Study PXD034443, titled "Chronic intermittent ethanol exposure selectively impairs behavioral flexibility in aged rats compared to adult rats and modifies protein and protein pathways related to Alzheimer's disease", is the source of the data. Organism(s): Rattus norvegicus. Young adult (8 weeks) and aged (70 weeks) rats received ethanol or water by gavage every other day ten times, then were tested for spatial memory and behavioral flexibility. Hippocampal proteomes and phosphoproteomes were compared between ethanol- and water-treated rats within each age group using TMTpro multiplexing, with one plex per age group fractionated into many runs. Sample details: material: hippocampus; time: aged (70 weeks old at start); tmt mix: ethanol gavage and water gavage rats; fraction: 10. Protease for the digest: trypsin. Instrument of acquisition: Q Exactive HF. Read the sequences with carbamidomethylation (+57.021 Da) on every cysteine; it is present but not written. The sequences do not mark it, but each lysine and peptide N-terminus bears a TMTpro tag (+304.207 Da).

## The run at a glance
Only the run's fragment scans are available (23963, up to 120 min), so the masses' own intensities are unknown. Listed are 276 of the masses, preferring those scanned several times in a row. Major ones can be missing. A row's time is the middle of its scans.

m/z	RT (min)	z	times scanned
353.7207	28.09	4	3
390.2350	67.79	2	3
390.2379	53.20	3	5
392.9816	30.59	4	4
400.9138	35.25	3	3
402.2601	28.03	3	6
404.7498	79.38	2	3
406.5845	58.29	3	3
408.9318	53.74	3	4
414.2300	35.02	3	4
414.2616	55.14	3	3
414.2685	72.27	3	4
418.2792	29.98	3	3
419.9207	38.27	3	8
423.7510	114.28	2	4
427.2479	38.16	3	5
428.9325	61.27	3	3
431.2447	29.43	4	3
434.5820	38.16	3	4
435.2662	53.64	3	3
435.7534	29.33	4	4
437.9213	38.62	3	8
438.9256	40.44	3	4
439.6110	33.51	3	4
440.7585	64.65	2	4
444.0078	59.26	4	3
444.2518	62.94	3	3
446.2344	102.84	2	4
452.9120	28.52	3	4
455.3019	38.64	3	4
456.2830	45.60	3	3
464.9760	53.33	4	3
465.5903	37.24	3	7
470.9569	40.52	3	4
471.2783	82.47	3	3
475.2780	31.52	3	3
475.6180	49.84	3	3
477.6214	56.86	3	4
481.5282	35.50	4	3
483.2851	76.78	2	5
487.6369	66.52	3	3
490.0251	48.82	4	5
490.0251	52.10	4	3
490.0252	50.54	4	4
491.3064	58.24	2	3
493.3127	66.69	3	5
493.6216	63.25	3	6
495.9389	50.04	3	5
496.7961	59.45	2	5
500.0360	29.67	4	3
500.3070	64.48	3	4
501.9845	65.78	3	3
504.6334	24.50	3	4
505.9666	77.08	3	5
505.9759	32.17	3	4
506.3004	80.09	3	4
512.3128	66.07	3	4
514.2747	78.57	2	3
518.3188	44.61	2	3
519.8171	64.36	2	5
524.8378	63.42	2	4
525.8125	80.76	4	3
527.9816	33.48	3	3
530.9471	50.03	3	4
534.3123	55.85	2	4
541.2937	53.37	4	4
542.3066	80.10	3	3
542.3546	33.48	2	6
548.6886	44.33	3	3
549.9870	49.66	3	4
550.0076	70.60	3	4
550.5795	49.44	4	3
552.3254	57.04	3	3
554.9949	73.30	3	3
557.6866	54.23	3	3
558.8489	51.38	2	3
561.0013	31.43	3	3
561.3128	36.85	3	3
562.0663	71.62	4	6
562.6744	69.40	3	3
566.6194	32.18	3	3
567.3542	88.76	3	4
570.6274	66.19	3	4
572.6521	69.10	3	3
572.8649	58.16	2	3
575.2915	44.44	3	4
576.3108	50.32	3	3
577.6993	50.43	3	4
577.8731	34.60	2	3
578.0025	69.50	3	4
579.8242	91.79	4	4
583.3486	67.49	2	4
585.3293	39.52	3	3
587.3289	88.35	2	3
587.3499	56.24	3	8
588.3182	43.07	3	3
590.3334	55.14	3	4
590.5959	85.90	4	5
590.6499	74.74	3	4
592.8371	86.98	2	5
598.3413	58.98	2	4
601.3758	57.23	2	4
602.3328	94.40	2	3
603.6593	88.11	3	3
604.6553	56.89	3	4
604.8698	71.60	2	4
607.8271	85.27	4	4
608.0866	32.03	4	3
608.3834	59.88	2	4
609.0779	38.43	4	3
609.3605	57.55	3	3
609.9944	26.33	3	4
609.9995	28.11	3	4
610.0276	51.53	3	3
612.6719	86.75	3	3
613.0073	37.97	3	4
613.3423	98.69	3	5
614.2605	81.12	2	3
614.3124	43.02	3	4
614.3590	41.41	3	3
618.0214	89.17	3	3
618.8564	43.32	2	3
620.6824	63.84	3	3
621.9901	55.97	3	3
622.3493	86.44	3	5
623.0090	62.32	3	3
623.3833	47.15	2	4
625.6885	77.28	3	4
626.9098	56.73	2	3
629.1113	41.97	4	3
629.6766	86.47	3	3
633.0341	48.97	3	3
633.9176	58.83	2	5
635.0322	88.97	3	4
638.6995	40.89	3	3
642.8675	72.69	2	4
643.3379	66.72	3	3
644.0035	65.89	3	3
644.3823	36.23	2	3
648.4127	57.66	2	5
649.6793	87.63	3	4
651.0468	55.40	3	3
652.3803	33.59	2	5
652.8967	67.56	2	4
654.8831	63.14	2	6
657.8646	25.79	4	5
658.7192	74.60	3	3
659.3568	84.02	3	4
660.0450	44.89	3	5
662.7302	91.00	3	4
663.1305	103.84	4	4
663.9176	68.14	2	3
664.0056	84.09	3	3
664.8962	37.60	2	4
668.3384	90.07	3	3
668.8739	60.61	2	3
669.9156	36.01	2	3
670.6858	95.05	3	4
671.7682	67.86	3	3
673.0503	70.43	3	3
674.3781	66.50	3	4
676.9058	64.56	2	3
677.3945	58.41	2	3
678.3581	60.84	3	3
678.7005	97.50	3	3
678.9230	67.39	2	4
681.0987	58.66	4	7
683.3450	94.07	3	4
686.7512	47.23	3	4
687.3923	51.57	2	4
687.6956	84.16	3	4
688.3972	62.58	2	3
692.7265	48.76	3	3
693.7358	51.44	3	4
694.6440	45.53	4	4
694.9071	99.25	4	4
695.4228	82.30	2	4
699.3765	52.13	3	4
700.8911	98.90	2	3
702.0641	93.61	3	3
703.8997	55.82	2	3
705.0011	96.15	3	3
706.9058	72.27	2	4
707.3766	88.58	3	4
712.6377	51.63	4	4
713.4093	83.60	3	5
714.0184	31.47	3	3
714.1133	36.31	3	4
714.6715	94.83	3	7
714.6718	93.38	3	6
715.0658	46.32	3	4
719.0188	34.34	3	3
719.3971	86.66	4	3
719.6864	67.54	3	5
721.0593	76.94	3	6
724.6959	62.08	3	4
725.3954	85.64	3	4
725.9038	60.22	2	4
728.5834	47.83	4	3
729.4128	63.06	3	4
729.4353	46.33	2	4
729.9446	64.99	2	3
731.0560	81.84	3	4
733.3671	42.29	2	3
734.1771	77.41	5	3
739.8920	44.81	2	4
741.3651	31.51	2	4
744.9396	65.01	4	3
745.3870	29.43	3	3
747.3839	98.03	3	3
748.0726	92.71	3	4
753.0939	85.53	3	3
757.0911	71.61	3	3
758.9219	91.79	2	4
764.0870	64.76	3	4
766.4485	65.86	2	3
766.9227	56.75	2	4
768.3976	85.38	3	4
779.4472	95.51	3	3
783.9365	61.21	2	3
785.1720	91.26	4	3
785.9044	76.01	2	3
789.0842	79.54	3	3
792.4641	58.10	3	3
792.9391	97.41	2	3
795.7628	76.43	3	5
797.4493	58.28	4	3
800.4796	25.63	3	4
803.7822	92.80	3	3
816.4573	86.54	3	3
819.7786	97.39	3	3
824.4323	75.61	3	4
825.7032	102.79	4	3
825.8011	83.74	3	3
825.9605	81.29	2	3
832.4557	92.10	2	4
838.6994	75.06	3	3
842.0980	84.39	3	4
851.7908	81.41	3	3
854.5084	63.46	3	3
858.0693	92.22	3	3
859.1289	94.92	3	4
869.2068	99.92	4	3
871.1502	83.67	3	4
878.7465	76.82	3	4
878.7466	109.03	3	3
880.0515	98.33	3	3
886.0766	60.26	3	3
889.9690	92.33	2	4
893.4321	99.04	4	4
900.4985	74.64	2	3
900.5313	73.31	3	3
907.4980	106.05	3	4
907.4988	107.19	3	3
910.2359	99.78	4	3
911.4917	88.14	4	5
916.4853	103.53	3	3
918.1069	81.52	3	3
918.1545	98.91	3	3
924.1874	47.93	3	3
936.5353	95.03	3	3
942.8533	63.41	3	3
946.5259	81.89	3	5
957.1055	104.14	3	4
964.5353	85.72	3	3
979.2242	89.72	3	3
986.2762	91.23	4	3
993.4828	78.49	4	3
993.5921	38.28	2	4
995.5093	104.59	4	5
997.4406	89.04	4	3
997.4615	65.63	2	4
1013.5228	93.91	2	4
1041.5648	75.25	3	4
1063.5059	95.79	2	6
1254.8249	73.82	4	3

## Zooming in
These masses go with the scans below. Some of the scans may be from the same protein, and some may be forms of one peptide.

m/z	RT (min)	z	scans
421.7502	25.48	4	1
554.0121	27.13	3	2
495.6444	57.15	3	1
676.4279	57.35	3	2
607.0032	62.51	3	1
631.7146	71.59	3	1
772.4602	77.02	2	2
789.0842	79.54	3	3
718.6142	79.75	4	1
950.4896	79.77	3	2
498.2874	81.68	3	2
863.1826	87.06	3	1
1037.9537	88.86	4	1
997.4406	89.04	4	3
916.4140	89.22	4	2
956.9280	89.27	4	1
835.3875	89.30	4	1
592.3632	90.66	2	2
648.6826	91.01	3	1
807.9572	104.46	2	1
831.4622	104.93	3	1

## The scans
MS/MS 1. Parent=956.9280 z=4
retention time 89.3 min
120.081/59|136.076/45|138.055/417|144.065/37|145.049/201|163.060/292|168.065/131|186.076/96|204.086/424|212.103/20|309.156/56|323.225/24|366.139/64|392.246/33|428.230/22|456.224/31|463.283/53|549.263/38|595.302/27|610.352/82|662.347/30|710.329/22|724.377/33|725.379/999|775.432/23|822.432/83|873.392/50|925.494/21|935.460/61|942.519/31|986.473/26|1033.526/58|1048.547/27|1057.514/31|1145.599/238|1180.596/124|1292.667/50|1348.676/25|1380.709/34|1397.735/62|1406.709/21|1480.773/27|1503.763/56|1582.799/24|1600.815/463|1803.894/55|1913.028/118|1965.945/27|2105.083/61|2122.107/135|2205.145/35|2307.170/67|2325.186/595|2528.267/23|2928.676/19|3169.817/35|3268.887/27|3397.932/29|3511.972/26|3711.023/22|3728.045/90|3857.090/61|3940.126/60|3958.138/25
Peptide: SAFDPPNFPICLLGN[Glycan:HexNAc2Hex8]R (confidence 0.90)
Peak identities:
ion	m/z
immonium F	120.081
HexNAc fragment	138.055
HexNAc fragment	144.065
HexNAc-2H2O	168.065
HexNAc-H2O	186.076
HexNAc	204.086
int PN	212.103
int PPN	309.156
HexHexNAc	366.139
b1	392.246
int PPNF	456.224
b2	463.283
b3	610.352
b4	725.379
b5	822.432
y8-17	925.494
y8	942.519
b7	1033.526
b8	1180.596
y12-17	1380.709
y12	1397.735
Y0	2122.107
Y1	2325.186
Y2	2528.267

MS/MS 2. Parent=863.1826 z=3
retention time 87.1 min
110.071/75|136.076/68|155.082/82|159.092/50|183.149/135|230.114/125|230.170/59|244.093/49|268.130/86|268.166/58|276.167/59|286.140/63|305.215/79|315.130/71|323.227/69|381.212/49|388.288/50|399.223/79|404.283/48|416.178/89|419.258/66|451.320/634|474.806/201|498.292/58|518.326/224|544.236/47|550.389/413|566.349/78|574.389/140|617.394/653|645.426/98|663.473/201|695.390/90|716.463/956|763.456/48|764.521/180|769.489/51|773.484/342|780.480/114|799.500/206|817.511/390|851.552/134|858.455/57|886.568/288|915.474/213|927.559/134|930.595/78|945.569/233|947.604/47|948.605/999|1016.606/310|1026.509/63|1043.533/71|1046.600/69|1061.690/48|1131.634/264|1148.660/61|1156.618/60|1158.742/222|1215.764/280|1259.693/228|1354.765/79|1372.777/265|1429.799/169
Peptide: NVVVTQADQLGPLPSTLVK (confidence 0.99)
Peak identities:
ion	m/z
int GP	155.082
int TQ	230.114
int DQ	244.093
int PST-18	268.130
int LGP	268.166
int PST	286.140
intact tag	305.215
int QAD	315.130
int LPST	399.223
int TQAD	416.178
b1	419.258
y1	451.320
y6^2	474.806
int PSTLV	498.292
b2	518.326
y2	550.389
b3	617.394
y3	663.473
b4	716.463
y4	764.521
b5-18	799.500
b5	817.511
y5	851.552
b6-18	927.559
y6-18	930.595
b6	945.569
y6	948.605
b7	1016.606
y7	1061.690
b8	1131.634
y8	1158.742
y9	1215.764
b9	1259.693
b10-18	1354.765
b10	1372.777
b11	1429.799

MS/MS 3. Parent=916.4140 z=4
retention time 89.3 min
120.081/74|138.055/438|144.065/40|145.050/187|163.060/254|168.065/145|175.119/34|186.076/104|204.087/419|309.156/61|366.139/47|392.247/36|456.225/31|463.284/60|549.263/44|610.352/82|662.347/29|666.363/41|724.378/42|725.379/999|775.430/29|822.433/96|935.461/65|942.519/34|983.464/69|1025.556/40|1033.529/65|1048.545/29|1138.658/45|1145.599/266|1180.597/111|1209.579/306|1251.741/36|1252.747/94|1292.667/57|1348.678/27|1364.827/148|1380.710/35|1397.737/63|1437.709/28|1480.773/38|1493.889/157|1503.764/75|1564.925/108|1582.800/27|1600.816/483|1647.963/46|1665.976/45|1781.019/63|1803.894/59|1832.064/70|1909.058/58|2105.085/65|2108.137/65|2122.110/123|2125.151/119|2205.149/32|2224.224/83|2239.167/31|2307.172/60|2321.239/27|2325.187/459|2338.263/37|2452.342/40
Peptide: SAFDPPNFPICLLGN[Glycan:HexNAc2Hex7]R (confidence 0.90)
Peak identities:
ion	m/z
immonium F	120.081
HexNAc fragment	138.055
HexNAc fragment	144.065
HexNAc-2H2O	168.065
y1	175.119
HexNAc-H2O	186.076
HexNAc	204.087
int PPN	309.156
HexHexNAc	366.139
b1	392.247
int PPNF	456.225
b2	463.284
b3	610.352
int PPNFPI	666.363
b4	725.379
b5	822.433
y8	942.519
b7	1033.529
b8	1180.597
y12-17	1380.710
y12	1397.737
Y0	2122.110
Y1	2325.187

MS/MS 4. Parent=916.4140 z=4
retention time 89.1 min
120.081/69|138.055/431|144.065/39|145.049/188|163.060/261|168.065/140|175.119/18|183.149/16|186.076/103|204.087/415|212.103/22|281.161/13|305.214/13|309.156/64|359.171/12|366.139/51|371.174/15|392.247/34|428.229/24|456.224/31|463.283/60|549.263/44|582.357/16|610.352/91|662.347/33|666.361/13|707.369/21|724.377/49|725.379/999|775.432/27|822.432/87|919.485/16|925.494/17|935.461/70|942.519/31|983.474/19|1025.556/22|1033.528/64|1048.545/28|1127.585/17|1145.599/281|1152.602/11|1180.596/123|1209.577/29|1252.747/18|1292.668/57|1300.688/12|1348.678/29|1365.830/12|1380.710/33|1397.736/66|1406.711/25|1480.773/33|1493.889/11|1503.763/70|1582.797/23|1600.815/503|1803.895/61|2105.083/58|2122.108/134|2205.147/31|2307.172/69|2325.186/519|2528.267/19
Peptide: SAFDPPNFPICLLGN[Glycan:HexNAc2Hex7]R (confidence 0.90)
Peak identities:
ion	m/z
immonium F	120.081
HexNAc fragment	138.055
HexNAc fragment	144.065
HexNAc-2H2O	168.065
y1	175.119
HexNAc-H2O	186.076
HexNAc	204.087
int PN	212.103
intact tag	305.214
int PPN	309.156
int PNF	359.171
HexHexNAc	366.139
int PIC	371.174
b1	392.247
int PPNF	456.224
b2	463.283
a3	582.357
b3	610.352
int PPNFPI	666.361
b4-18	707.369
b4	725.379
b5	822.432
b6	919.485
y8-17	925.494
y8	942.519
b7	1033.528
a8	1152.602
b8	1180.596
y11	1300.688
y12-17	1380.710
y12	1397.736
Y0	2122.108
Y1	2325.186
Y2	2528.267

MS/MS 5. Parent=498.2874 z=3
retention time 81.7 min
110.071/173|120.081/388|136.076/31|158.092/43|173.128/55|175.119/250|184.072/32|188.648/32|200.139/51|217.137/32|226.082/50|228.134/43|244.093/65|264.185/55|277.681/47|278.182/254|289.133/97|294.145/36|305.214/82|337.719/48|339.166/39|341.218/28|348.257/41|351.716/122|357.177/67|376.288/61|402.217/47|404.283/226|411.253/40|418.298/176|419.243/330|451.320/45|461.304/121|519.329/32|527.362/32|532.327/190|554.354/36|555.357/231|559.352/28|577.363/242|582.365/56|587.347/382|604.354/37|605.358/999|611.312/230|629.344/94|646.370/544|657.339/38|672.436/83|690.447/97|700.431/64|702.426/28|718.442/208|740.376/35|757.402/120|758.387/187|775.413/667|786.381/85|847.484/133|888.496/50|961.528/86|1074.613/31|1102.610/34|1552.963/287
Peptide: VGGSIENLLMR (confidence 0.99)
Peak identities:
ion	m/z
y1-17	158.092
y1	175.119
int NL-28	200.139
int EN-18	226.082
int NL	228.134
int EN	244.093
y2-17	289.133
intact tag	305.214
int IEN-18	339.166
int NLL	341.218
int IEN	357.177
a1	376.288
y3-17	402.217
b1	404.283
y3	419.243
b2	461.304
y4	532.327
a4	577.363
b4-18	587.347
b4	605.358
y5-17	629.344
y5	646.370
a5	690.447
b5-18	700.431
b5	718.442
y6-18	757.402
y6-17	758.387
y6	775.413
b6	847.484
y7	888.496
b7	961.528
b8	1074.613

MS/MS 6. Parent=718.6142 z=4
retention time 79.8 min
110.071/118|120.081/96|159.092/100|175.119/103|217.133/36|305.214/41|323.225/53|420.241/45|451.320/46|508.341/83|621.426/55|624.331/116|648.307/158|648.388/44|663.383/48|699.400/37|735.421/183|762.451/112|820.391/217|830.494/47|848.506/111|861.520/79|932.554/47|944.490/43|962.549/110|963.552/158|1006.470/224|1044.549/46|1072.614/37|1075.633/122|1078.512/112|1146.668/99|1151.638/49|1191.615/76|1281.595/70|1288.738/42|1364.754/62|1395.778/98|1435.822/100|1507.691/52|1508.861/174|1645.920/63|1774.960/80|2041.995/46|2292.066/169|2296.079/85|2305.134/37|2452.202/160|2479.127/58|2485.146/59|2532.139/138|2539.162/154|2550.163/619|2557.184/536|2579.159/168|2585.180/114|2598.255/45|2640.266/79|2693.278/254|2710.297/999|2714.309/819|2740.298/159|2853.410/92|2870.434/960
Peptide: DFFSMKPEWENLNQSNVR plus a sodium ion in place of a proton (+21.982 Da), site not determined (confidence 0.40)
Peak identities:
ion	m/z
immonium F	120.081
immonium W	159.092
y1	175.119
intact tag	305.214
b1	420.241
y8	944.490
y10	1281.595
b6	1364.754
y12	1507.691
b11	2041.995
y16	2305.134
y17	2452.202
b16	2598.255

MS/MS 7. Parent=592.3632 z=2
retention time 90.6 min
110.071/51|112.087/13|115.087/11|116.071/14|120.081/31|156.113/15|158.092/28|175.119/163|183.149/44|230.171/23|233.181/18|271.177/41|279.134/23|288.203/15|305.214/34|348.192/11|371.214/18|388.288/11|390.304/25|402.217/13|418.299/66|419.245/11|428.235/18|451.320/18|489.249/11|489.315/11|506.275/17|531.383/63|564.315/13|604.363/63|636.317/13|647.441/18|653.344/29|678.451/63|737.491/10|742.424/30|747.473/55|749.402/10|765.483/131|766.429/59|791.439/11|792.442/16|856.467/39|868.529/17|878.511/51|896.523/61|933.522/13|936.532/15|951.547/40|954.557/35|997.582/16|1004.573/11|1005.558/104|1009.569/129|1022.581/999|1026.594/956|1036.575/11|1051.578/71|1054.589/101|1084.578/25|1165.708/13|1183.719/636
Peptide: LLFSMLR (confidence 0.99)
Peak identities:
ion	m/z
immonium R-17	112.087
immonium F	120.081
y1-17	158.092
y1	175.119
y2-17	271.177
y2	288.203
intact tag	305.214
int LFS	348.192
a1	390.304
y3-17	402.217
b1	418.299
y3	419.245
y4-17	489.249
y4	506.275
b2	531.383
y5-17	636.317
y5	653.344
b3	678.451
a4	737.491
b4-18	747.473
y6-17	749.402
b4	765.483
y6	766.429
a5	868.529
b5-18	878.511
b5	896.523
precursor	1183.719

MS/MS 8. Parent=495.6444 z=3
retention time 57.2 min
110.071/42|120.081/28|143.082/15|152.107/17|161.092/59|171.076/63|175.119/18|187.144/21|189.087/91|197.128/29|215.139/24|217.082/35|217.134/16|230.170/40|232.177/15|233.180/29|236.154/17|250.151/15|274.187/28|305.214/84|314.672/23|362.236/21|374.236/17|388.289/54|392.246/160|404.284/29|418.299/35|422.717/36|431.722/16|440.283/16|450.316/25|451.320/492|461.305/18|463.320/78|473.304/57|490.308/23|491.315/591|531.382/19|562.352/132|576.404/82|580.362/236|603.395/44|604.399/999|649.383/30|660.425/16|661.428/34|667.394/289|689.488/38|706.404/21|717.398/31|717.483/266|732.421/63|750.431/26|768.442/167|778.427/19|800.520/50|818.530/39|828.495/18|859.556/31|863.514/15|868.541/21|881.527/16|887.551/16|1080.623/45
Peptide: SVLLTSEK (confidence 0.99)
Peak identities:
ion	m/z
int TS-28	161.092
int TS-18	171.076
int LT-28	187.144
int TS	189.087
int LT-18	197.128
int LT	215.139
int SE	217.082
intact tag	305.214
b1	392.246
y1	451.320
a2	463.320
b2-18	473.304
b2	491.315
y2-18	562.352
a3	576.404
y2	580.362
b3	604.399
y3-18	649.383
y3	667.394
a4	689.488
b4	717.483
y4-18	750.431
y4	768.442
b5-18	800.520
b5	818.530
y5-18	863.514
y5	881.527
b6-18	887.551

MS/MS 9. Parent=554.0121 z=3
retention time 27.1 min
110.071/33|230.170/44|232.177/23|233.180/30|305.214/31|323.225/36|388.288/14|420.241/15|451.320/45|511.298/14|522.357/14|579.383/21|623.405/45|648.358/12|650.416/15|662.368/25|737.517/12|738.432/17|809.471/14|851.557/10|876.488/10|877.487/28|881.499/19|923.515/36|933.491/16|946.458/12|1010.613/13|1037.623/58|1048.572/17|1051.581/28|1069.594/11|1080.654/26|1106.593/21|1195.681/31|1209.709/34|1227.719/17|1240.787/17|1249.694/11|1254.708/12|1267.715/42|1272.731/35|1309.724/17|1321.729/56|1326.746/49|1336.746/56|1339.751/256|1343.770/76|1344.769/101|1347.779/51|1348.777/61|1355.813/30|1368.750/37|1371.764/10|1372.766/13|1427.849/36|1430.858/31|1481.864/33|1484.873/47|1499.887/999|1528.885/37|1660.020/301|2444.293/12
Peptide: KNADTAK (confidence 0.90)
Peak identities:
ion	m/z
intact tag	305.214
y1	451.320
y2	522.357
y3	623.405
b1	737.517
y4	738.432
y5	809.471
b2	851.557
y6	923.515
b4	1037.623
b6	1209.709
precursor	1660.020

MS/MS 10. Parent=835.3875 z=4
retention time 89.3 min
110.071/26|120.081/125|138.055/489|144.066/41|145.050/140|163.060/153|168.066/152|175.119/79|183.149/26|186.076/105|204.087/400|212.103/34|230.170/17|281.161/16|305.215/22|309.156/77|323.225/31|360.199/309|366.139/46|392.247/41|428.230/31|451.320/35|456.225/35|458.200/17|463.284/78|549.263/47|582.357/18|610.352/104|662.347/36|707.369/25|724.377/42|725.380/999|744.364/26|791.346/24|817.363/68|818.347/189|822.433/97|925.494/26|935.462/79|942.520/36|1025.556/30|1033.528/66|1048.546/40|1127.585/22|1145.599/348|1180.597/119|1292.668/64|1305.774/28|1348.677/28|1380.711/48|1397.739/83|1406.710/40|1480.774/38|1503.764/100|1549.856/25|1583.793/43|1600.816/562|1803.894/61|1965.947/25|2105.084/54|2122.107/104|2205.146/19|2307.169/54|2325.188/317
Peptide: SAFDPPNFPICLLGN[Glycan:HexNAc2Hex5]R (confidence 0.90)
Peak identities:
ion	m/z
immonium F	120.081
HexNAc fragment	138.055
HexNAc fragment	144.066
HexNAc-2H2O	168.066
y1	175.119
HexNAc-H2O	186.076
HexNAc	204.087
int PN	212.103
intact tag	305.215
int PPN	309.156
HexHexNAc	366.139
b1	392.247
int PPNF	456.225
b2	463.284
a3	582.357
b3	610.352
b4-18	707.369
b4	725.380
b5	822.433
y8-17	925.494
y8	942.520
b7	1033.528
b8	1180.597
y12-17	1380.711
y12	1397.739
Y0	2122.107
Y1	2325.188

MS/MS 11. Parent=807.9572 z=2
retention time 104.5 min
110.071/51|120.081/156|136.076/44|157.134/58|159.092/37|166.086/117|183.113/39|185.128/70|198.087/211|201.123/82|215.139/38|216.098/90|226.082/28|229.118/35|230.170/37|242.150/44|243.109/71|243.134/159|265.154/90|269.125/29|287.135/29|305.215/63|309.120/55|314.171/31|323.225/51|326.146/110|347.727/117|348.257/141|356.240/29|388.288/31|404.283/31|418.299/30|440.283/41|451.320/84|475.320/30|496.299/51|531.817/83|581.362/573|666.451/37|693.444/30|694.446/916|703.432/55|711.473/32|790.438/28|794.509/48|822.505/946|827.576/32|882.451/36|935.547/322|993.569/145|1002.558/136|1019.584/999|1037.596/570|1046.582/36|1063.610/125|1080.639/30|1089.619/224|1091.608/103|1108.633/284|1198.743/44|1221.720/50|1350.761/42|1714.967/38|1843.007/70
Peptide: YLLQNTALEVF (confidence 0.99)
Peak identities:
ion	m/z
immonium F	120.081
immonium Y	136.076
int AL-28	157.134
y1	166.086
int AL	185.128
int NT-18	198.087
int EV-28	201.123
int LE-28	215.139
int NT	216.098
int EV	229.118
int LQ	242.150
int QN	243.109
int LE	243.134
y2	265.154
int NTA-18	269.125
int NTA	287.135
intact tag	305.215
int ALE	314.171
a1	440.283
b2	581.362
a3	666.451
b3	694.446
a4	794.509
b4	822.505
b6-18	1019.584
b6	1037.596
a7	1080.639
b7-17	1091.608
b7	1108.633
b8	1221.720
b9	1350.761

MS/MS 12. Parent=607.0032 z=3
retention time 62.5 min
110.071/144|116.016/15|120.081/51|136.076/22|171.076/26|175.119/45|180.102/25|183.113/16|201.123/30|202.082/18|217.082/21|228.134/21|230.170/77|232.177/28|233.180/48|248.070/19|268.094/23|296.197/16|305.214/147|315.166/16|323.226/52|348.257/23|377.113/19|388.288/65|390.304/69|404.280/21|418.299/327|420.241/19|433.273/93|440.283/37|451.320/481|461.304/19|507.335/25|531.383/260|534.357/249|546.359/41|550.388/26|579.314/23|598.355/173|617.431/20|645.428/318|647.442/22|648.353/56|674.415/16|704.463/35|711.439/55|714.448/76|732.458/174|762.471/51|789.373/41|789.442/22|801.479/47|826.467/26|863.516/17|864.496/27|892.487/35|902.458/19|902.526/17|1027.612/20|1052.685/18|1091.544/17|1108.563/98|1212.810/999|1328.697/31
Peptide: ILNSCTDLM[Oxidation]K (confidence 0.99)
Peak identities:
ion	m/z
int NS	202.082
int TD	217.082
int LN	228.134
int SC	248.070
intact tag	305.214
int LNS	315.166
int CTD	377.113
a1	390.304
b1	418.299
y1	451.320
b2	531.383
y2-64	534.357
y2	598.355
a3	617.431
b3	645.428
y3-64	647.442
a4	704.463
y3	711.439
b4-18	714.448
b4	732.458
y4-64	762.471
y4	826.467
y5-64	863.516
a5	864.496
b5	892.487
b7-17	1091.544
b7	1108.563

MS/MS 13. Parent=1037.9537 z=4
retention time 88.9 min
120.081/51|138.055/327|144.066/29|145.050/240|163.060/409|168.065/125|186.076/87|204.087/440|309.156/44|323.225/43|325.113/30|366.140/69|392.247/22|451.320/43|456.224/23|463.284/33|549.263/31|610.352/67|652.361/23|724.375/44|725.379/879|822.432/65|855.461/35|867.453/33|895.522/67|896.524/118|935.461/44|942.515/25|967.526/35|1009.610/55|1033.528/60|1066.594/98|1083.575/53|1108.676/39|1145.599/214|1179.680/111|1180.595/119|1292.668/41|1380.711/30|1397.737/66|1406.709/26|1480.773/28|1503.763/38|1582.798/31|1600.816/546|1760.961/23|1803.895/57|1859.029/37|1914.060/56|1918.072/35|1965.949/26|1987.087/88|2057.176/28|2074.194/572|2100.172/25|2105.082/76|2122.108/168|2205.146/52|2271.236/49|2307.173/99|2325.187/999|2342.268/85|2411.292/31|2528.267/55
Peptide: SAFDPPNFPICLLGN[Glycan:HexNAc2Hex10]R (confidence 0.90)
Peak identities:
ion	m/z
immonium F	120.081
HexNAc fragment	138.055
HexNAc fragment	144.066
HexNAc-2H2O	168.065
HexNAc-H2O	186.076
HexNAc	204.087
int PPN	309.156
HexHexNAc	366.140
b1	392.247
int PPNF	456.224
b2	463.284
b3	610.352
b4	725.379
b5	822.432
y8	942.515
b7	1033.528
b8	1180.595
y12-17	1380.711
y12	1397.737
Y0	2122.108
Y1	2325.187
Y2	2528.267

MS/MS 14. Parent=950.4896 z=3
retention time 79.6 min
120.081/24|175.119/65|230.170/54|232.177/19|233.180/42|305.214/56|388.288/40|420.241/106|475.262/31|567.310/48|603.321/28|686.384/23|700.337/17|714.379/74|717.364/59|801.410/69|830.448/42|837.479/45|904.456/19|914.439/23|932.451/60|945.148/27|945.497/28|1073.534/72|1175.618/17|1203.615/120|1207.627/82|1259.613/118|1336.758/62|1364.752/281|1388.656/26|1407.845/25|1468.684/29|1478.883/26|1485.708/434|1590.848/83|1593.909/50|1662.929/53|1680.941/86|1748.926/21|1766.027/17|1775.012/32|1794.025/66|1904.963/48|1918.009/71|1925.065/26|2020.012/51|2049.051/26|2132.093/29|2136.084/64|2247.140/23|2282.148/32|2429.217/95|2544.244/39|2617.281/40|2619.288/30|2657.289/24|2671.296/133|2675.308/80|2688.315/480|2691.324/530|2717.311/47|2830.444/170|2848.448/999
Peptide: DFFSMKPEWENLNQSNVR (confidence 0.99)
Peak identities:
ion	m/z
immonium F	120.081
y1	175.119
intact tag	305.214
b1	420.241
y4	475.262
b2	567.310
y5	603.321
a3	686.384
y6-17	700.337
b3	714.379
y6	717.364
b4	801.410
y7	830.448
a5	904.456
b5-18	914.439
b5	932.451
y9	1073.534
y10	1259.613
a6	1336.758
b6	1364.752
y11	1388.656
y12-17	1468.684
y12	1485.708
b8	1590.848
y13	1918.009
b11	2020.012
y14	2049.051
y15	2136.084
b13	2247.140

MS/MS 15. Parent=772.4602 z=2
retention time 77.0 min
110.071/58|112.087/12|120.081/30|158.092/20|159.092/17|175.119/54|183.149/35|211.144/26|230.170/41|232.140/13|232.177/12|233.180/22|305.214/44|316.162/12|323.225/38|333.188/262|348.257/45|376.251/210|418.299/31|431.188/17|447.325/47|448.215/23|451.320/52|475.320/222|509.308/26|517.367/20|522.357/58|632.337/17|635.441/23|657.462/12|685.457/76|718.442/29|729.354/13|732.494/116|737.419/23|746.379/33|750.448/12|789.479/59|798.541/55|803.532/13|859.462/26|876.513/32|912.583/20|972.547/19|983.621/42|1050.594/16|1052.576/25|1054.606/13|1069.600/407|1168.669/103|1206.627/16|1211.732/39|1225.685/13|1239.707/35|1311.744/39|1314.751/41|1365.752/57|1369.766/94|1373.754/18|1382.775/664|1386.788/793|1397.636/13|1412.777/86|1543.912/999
Peptide: AVPLINAIDTGR (confidence 0.99)
Peak identities:
ion	m/z
immonium R-17	112.087
y1-17	158.092
y1	175.119
y2	232.140
intact tag	305.214
y3-17	316.162
y3	333.188
a1	348.257
b1	376.251
y4-17	431.188
a2	447.325
y4	448.215
b2	475.320
int PLINA	509.308
y6	632.337
a4	657.462
b4	685.457
y7-17	729.354
y7	746.379
b5	798.541
y8	859.462
b6	912.583
y9	972.547
b7	983.621
y10-17	1052.576
y10	1069.600
y11	1168.669
b9	1211.732
precursor	1543.912

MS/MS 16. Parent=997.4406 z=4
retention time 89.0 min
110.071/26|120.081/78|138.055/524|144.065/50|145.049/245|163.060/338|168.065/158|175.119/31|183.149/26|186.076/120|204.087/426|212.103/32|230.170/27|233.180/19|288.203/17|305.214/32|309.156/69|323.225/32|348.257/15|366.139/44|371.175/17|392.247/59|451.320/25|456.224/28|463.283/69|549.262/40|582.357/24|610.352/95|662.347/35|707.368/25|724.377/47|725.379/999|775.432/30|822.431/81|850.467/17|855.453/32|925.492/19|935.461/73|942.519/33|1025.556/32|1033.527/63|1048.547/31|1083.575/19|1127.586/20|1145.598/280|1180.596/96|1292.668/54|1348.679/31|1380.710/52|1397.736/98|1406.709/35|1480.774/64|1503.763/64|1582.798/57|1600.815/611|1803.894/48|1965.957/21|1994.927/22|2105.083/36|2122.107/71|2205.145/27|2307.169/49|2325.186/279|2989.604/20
Peptide: SAFDPPNFPICLLGN[Glycan:HexNAc2Hex9]R (confidence 0.90)
Peak identities:
ion	m/z
immonium F	120.081
HexNAc fragment	138.055
HexNAc fragment	144.065
HexNAc-2H2O	168.065
y1	175.119
HexNAc-H2O	186.076
HexNAc	204.087
int PN	212.103
intact tag	305.214
int PPN	309.156
HexHexNAc	366.139
int PIC	371.175
b1	392.247
int PPNF	456.224
b2	463.283
a3	582.357
b3	610.352
b4-18	707.368
b4	725.379
b5	822.431
y8-17	925.492
y8	942.519
b7	1033.527
b8	1180.596
y12-17	1380.710
y12	1397.736
Y0	2122.107
Y1	2325.186

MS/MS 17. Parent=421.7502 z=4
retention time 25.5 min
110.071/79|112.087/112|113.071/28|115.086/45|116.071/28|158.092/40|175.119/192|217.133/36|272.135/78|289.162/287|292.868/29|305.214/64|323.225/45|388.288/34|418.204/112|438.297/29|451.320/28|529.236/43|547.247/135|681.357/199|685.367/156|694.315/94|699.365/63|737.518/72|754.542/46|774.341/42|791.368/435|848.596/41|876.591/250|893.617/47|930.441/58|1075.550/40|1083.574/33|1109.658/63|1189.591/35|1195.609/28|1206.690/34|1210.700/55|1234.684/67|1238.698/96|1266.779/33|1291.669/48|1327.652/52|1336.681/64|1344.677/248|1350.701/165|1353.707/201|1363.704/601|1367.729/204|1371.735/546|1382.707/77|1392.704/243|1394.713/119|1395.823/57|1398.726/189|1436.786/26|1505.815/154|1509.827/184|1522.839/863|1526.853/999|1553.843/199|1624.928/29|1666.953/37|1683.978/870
Peptide: KRPFEENR (confidence 0.99)
Peak identities:
ion	m/z
immonium R-17	112.087
y1-17	158.092
y1	175.119
y2-17	272.135
y2	289.162
intact tag	305.214
y3	418.204
y4-18	529.236
y4	547.247
y5	694.315
b1	737.518
y6-17	774.341
y6	791.368
b2-17	876.591
b2	893.617
y7-17	930.441
b5	1266.779
b6	1395.823
precursor	1683.978

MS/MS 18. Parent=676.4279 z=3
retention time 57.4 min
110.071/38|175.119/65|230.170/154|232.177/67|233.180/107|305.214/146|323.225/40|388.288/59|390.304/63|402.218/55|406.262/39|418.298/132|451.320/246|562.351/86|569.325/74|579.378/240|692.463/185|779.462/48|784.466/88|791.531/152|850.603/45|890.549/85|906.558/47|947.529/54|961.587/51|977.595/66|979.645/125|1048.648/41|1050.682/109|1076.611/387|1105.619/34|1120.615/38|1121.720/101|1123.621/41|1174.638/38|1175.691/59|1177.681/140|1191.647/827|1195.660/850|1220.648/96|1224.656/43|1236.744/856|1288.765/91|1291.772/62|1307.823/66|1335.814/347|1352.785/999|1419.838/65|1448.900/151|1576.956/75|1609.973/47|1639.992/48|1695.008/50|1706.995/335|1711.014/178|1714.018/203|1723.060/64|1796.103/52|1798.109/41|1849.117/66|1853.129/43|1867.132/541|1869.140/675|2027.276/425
Peptide: IKEAADVIQK (confidence 0.99)
Peak identities:
ion	m/z
intact tag	305.214
a1	390.304
b1	418.298
y1	451.320
y2-17	562.351
y2	579.378
y3	692.463
y4	791.531
b2	850.603
y5	906.558
y6	977.595
b3	979.645
b4	1050.682
b5	1121.720
y8	1177.681
b6	1236.744
a7	1307.823
b7	1335.814
b8	1448.900
b9	1576.956
y9	1609.973
precursor	2027.276

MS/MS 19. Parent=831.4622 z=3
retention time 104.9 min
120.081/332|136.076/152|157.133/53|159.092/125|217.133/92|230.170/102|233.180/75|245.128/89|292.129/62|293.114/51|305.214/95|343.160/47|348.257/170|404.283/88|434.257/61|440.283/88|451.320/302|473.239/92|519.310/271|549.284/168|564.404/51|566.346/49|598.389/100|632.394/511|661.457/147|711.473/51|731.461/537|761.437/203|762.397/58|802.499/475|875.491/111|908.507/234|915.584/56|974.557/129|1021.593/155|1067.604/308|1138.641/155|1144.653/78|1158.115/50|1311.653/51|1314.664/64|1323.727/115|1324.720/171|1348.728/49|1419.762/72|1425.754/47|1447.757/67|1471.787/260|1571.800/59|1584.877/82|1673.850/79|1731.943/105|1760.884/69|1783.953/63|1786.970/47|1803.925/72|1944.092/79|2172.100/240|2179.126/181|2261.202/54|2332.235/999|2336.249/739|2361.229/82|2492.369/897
Peptide: EDLVFIFWAPESAPLK + a sodium ion in place of a proton (+21.982 Da) (site open) (confidence 0.90)
Peak identities:
ion	m/z
immonium F	120.081
immonium W	159.092
intact tag	305.214
b1	434.257
y1	451.320
b2	549.284
y2	564.404
y3	661.457
b4	761.437
y5-17	802.499
b5	908.507
b6	1021.593
y7	1067.604
y8	1138.641
y9	1324.720
y10	1471.787
y11	1584.877
b11	1673.850
y12	1731.943
b12	1760.884
y14	1944.092
precursor	2492.369

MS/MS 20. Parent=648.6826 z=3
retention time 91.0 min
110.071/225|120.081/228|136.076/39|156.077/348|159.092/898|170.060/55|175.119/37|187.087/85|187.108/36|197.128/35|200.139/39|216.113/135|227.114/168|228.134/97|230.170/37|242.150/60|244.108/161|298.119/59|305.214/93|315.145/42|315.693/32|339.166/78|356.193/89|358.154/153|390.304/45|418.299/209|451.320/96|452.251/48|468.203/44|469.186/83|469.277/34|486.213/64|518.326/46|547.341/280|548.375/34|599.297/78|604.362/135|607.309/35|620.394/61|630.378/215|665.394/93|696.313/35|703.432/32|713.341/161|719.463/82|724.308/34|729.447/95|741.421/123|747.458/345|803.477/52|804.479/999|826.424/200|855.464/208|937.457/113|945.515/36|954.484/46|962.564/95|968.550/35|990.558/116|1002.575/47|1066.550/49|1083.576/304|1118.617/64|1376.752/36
Peptide: LETVGWQLNLQMAH (confidence 0.99)
Peak identities:
ion	m/z
immonium H	110.071
y1	156.077
immonium W	159.092
int LN-28	200.139
int GW-28	216.113
y2	227.114
int LN	228.134
int QL	242.150
int GW	244.108
intact tag	305.214
int WQ	315.145
int QLN	356.193
y3	358.154
a1	390.304
b1	418.299
y4-18	468.203
y4-17	469.186
int QLNL	469.277
y4	486.213
b2	547.341
y5	599.297
a3	620.394
b3-18	630.378
y6-17	696.313
y6	713.341
a4	719.463
b4-18	729.447
b4	747.458
b5	804.479
y7	826.424
y8-17	937.457
y8	954.484
a6	962.564
b6	990.558
b7	1118.617

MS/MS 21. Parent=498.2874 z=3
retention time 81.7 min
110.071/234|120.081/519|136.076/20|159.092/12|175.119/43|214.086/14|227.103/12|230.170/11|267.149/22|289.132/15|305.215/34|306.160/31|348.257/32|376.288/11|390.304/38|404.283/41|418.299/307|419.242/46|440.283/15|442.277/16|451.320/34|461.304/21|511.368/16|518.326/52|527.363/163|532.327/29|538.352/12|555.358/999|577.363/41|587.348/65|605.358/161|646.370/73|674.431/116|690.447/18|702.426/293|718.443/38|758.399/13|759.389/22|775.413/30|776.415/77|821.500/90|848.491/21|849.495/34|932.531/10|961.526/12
The same precursor as scan 5 and at about the same time. Recurring here: scan 5's b4, b5, b7, y1, y3, y4, y5 and y6.
Peptide: VGGSIENLLMR (confidence 0.99)
Peak identities:
ion	m/z
y1	175.119
y2-17	289.132
intact tag	305.215
y2	306.160
a1	376.288
b1	404.283
y3	419.242
b2	461.304
b3	518.326
y4	532.327
a4	577.363
b4-18	587.348
b4	605.358
y5	646.370
a5	690.447
b5	718.443
y6	775.413
b7	961.526

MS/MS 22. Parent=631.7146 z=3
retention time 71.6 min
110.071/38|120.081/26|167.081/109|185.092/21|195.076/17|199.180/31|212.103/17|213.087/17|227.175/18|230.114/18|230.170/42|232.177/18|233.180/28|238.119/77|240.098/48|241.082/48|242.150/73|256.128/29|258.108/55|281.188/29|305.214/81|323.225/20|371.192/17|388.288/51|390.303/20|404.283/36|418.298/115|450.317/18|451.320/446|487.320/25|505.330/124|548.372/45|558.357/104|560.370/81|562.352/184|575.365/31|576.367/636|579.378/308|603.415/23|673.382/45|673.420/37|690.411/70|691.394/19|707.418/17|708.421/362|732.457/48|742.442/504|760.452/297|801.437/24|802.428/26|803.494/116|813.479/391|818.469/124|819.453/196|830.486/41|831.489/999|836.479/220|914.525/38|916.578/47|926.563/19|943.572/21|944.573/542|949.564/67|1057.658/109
Peptide: LSAPSALLQEQK (confidence 0.99)
Peak identities:
ion	m/z
int PS-18	167.081
int PS	185.092
int LL-28	199.180
int LL	227.175
int QE-28	230.114
int SAP-18	238.119
int QE-18	240.098
int LQ	242.150
int SAP	256.128
int QE	258.108
intact tag	305.214
int LQE	371.192
a1	390.303
b1	418.298
y1	451.320
b2-18	487.320
b2	505.330
a3	548.372
b3-18	558.357
y2-17	562.352
b3	576.367
y2	579.378
b4	673.420
y3-18	690.411
y3-17	691.394
y3	708.421
a5	732.457
b5-18	742.442
b5	760.452
a6	803.494
b6-18	813.479
y4-18	818.469
y4-17	819.453
b6	831.489
y4	836.479
a7	916.578
b7-18	926.563
b7	944.573
y5	949.564
b8	1057.658

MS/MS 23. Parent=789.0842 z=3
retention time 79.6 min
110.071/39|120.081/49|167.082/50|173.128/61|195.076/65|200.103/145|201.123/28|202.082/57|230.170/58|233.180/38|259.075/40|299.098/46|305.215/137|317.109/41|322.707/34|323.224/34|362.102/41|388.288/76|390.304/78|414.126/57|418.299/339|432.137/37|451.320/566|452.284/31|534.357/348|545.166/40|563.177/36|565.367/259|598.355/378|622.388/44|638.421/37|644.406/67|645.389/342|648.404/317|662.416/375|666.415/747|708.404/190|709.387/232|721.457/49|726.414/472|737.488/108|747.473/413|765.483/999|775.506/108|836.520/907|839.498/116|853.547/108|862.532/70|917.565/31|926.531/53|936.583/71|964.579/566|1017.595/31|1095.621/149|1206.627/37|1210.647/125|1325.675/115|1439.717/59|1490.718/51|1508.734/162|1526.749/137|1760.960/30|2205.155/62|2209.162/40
Peptide: IFTVAQMDDNSIQM[Oxidation]K (confidence 0.99)
Peak identities:
ion	m/z
immonium F	120.081
int TV-28	173.128
int AQ	200.103
int TV	201.123
int NS	202.082
int DNS-18	299.098
intact tag	305.215
int DNS	317.109
int MDD	362.102
a1	390.304
b1	418.299
int DDNS	432.137
y1	451.320
y2-64	534.357
b2	565.367
y2	598.355
a3	638.421
b3-18	648.404
y3-64	662.416
b3	666.415
y3-18	708.404
y3-17	709.387
y3	726.414
a4	737.488
b4-18	747.473
b4	765.483
b5	836.520
y4	839.498
y5-64	862.532
y5	926.531
a6	936.583
b6	964.579
b7	1095.621
y8-64	1206.627
b8	1210.647
b9	1325.675
b10	1439.717
b11-18	1508.734
b11	1526.749

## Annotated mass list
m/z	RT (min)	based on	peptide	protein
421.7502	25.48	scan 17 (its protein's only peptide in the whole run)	KRPFEENR	Hnrnpul1 (rests on one peptide)
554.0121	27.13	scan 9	KNADTAK	Hip1r
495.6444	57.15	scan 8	SVLLTSEK	Sorbs1
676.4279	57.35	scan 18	IKEAADVIQK	Exoc5
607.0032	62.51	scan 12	ILNSCTDLM[Oxidation]K	Hip1r
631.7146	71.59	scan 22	LSAPSALLQEQK	Sorbs1
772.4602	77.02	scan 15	AVPLINAIDTGR	Commd10
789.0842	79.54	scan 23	IFTVAQMDDNSIQM[Oxidation]K	Slc12a5 (or a close relative)
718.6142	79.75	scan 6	DFFSMKPEWENLNQSNVR with a sodium ion in place of a proton (+21.982 Da) (unlocalised) (only a guess)	Slc12a5, if the peptide is right
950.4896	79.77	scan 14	DFFSMKPEWENLNQSNVR	Slc12a5
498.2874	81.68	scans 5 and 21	VGGSIENLLMR	Sorbs1
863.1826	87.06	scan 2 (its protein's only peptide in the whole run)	NVVVTQADQLGPLPSTLVK	Txndc15 (rests on one peptide)
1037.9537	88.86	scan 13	SAFDPPNFPICLLGN[Glycan:HexNAc2Hex10]R	Slc12a5
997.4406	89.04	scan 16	SAFDPPNFPICLLGN[Glycan:HexNAc2Hex9]R	Slc12a5
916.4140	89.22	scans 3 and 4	SAFDPPNFPICLLGN[Glycan:HexNAc2Hex7]R	Slc12a5
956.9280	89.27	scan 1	SAFDPPNFPICLLGN[Glycan:HexNAc2Hex8]R	Slc12a5
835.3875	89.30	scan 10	SAFDPPNFPICLLGN[Glycan:HexNAc2Hex5]R	Slc12a5
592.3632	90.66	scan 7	LLFSMLR	Nbea
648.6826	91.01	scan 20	LETVGWQLNLQMAH	Commd10
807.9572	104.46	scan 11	YLLQNTALEVF	Nbea
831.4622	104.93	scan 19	EDLVFIFWAPESAPLK, carrying a sodium ion in place of a proton (+21.982 Da) at an undetermined site	Cfl1

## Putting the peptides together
- Scans 1, 3, 4, 10, 13, 14, 16 and 23: 3 peptides of Solute carrier family 12 member 5 (Slc12a5, Q63633). These scans cover residues 300-315, 881-895 and 1054-1071 of its 1139 residues. 1 of the peptides could also come from a close relative. Scan 6 may belong here too.
- Scans 5, 8, 21 and 22: 3 peptides of Sorbin and SH3 domain containing 1 (Sorbs1, A0ABK0LDC1). These scans cover residues 594-613 and 635-645 of its 1623 residues.
- Scans 7 and 11: 2 peptides of Neurobeachin (Nbea, A0A8I6AP41). These scans cover residues 189-195 and 2209-2219 of its 2956 residues.
- Scans 9 and 12: 2 peptides of Huntingtin-interacting protein 1-related protein (Hip1r, Q99PW9). These scans cover residues 480-486 and 834-843 of its 1079 residues.
- Scans 15 and 20: 2 peptides of COMM domain containing 10 (Commd10, Q68FS9). These scans cover residues 18-29 and 134-147 of its 243 residues.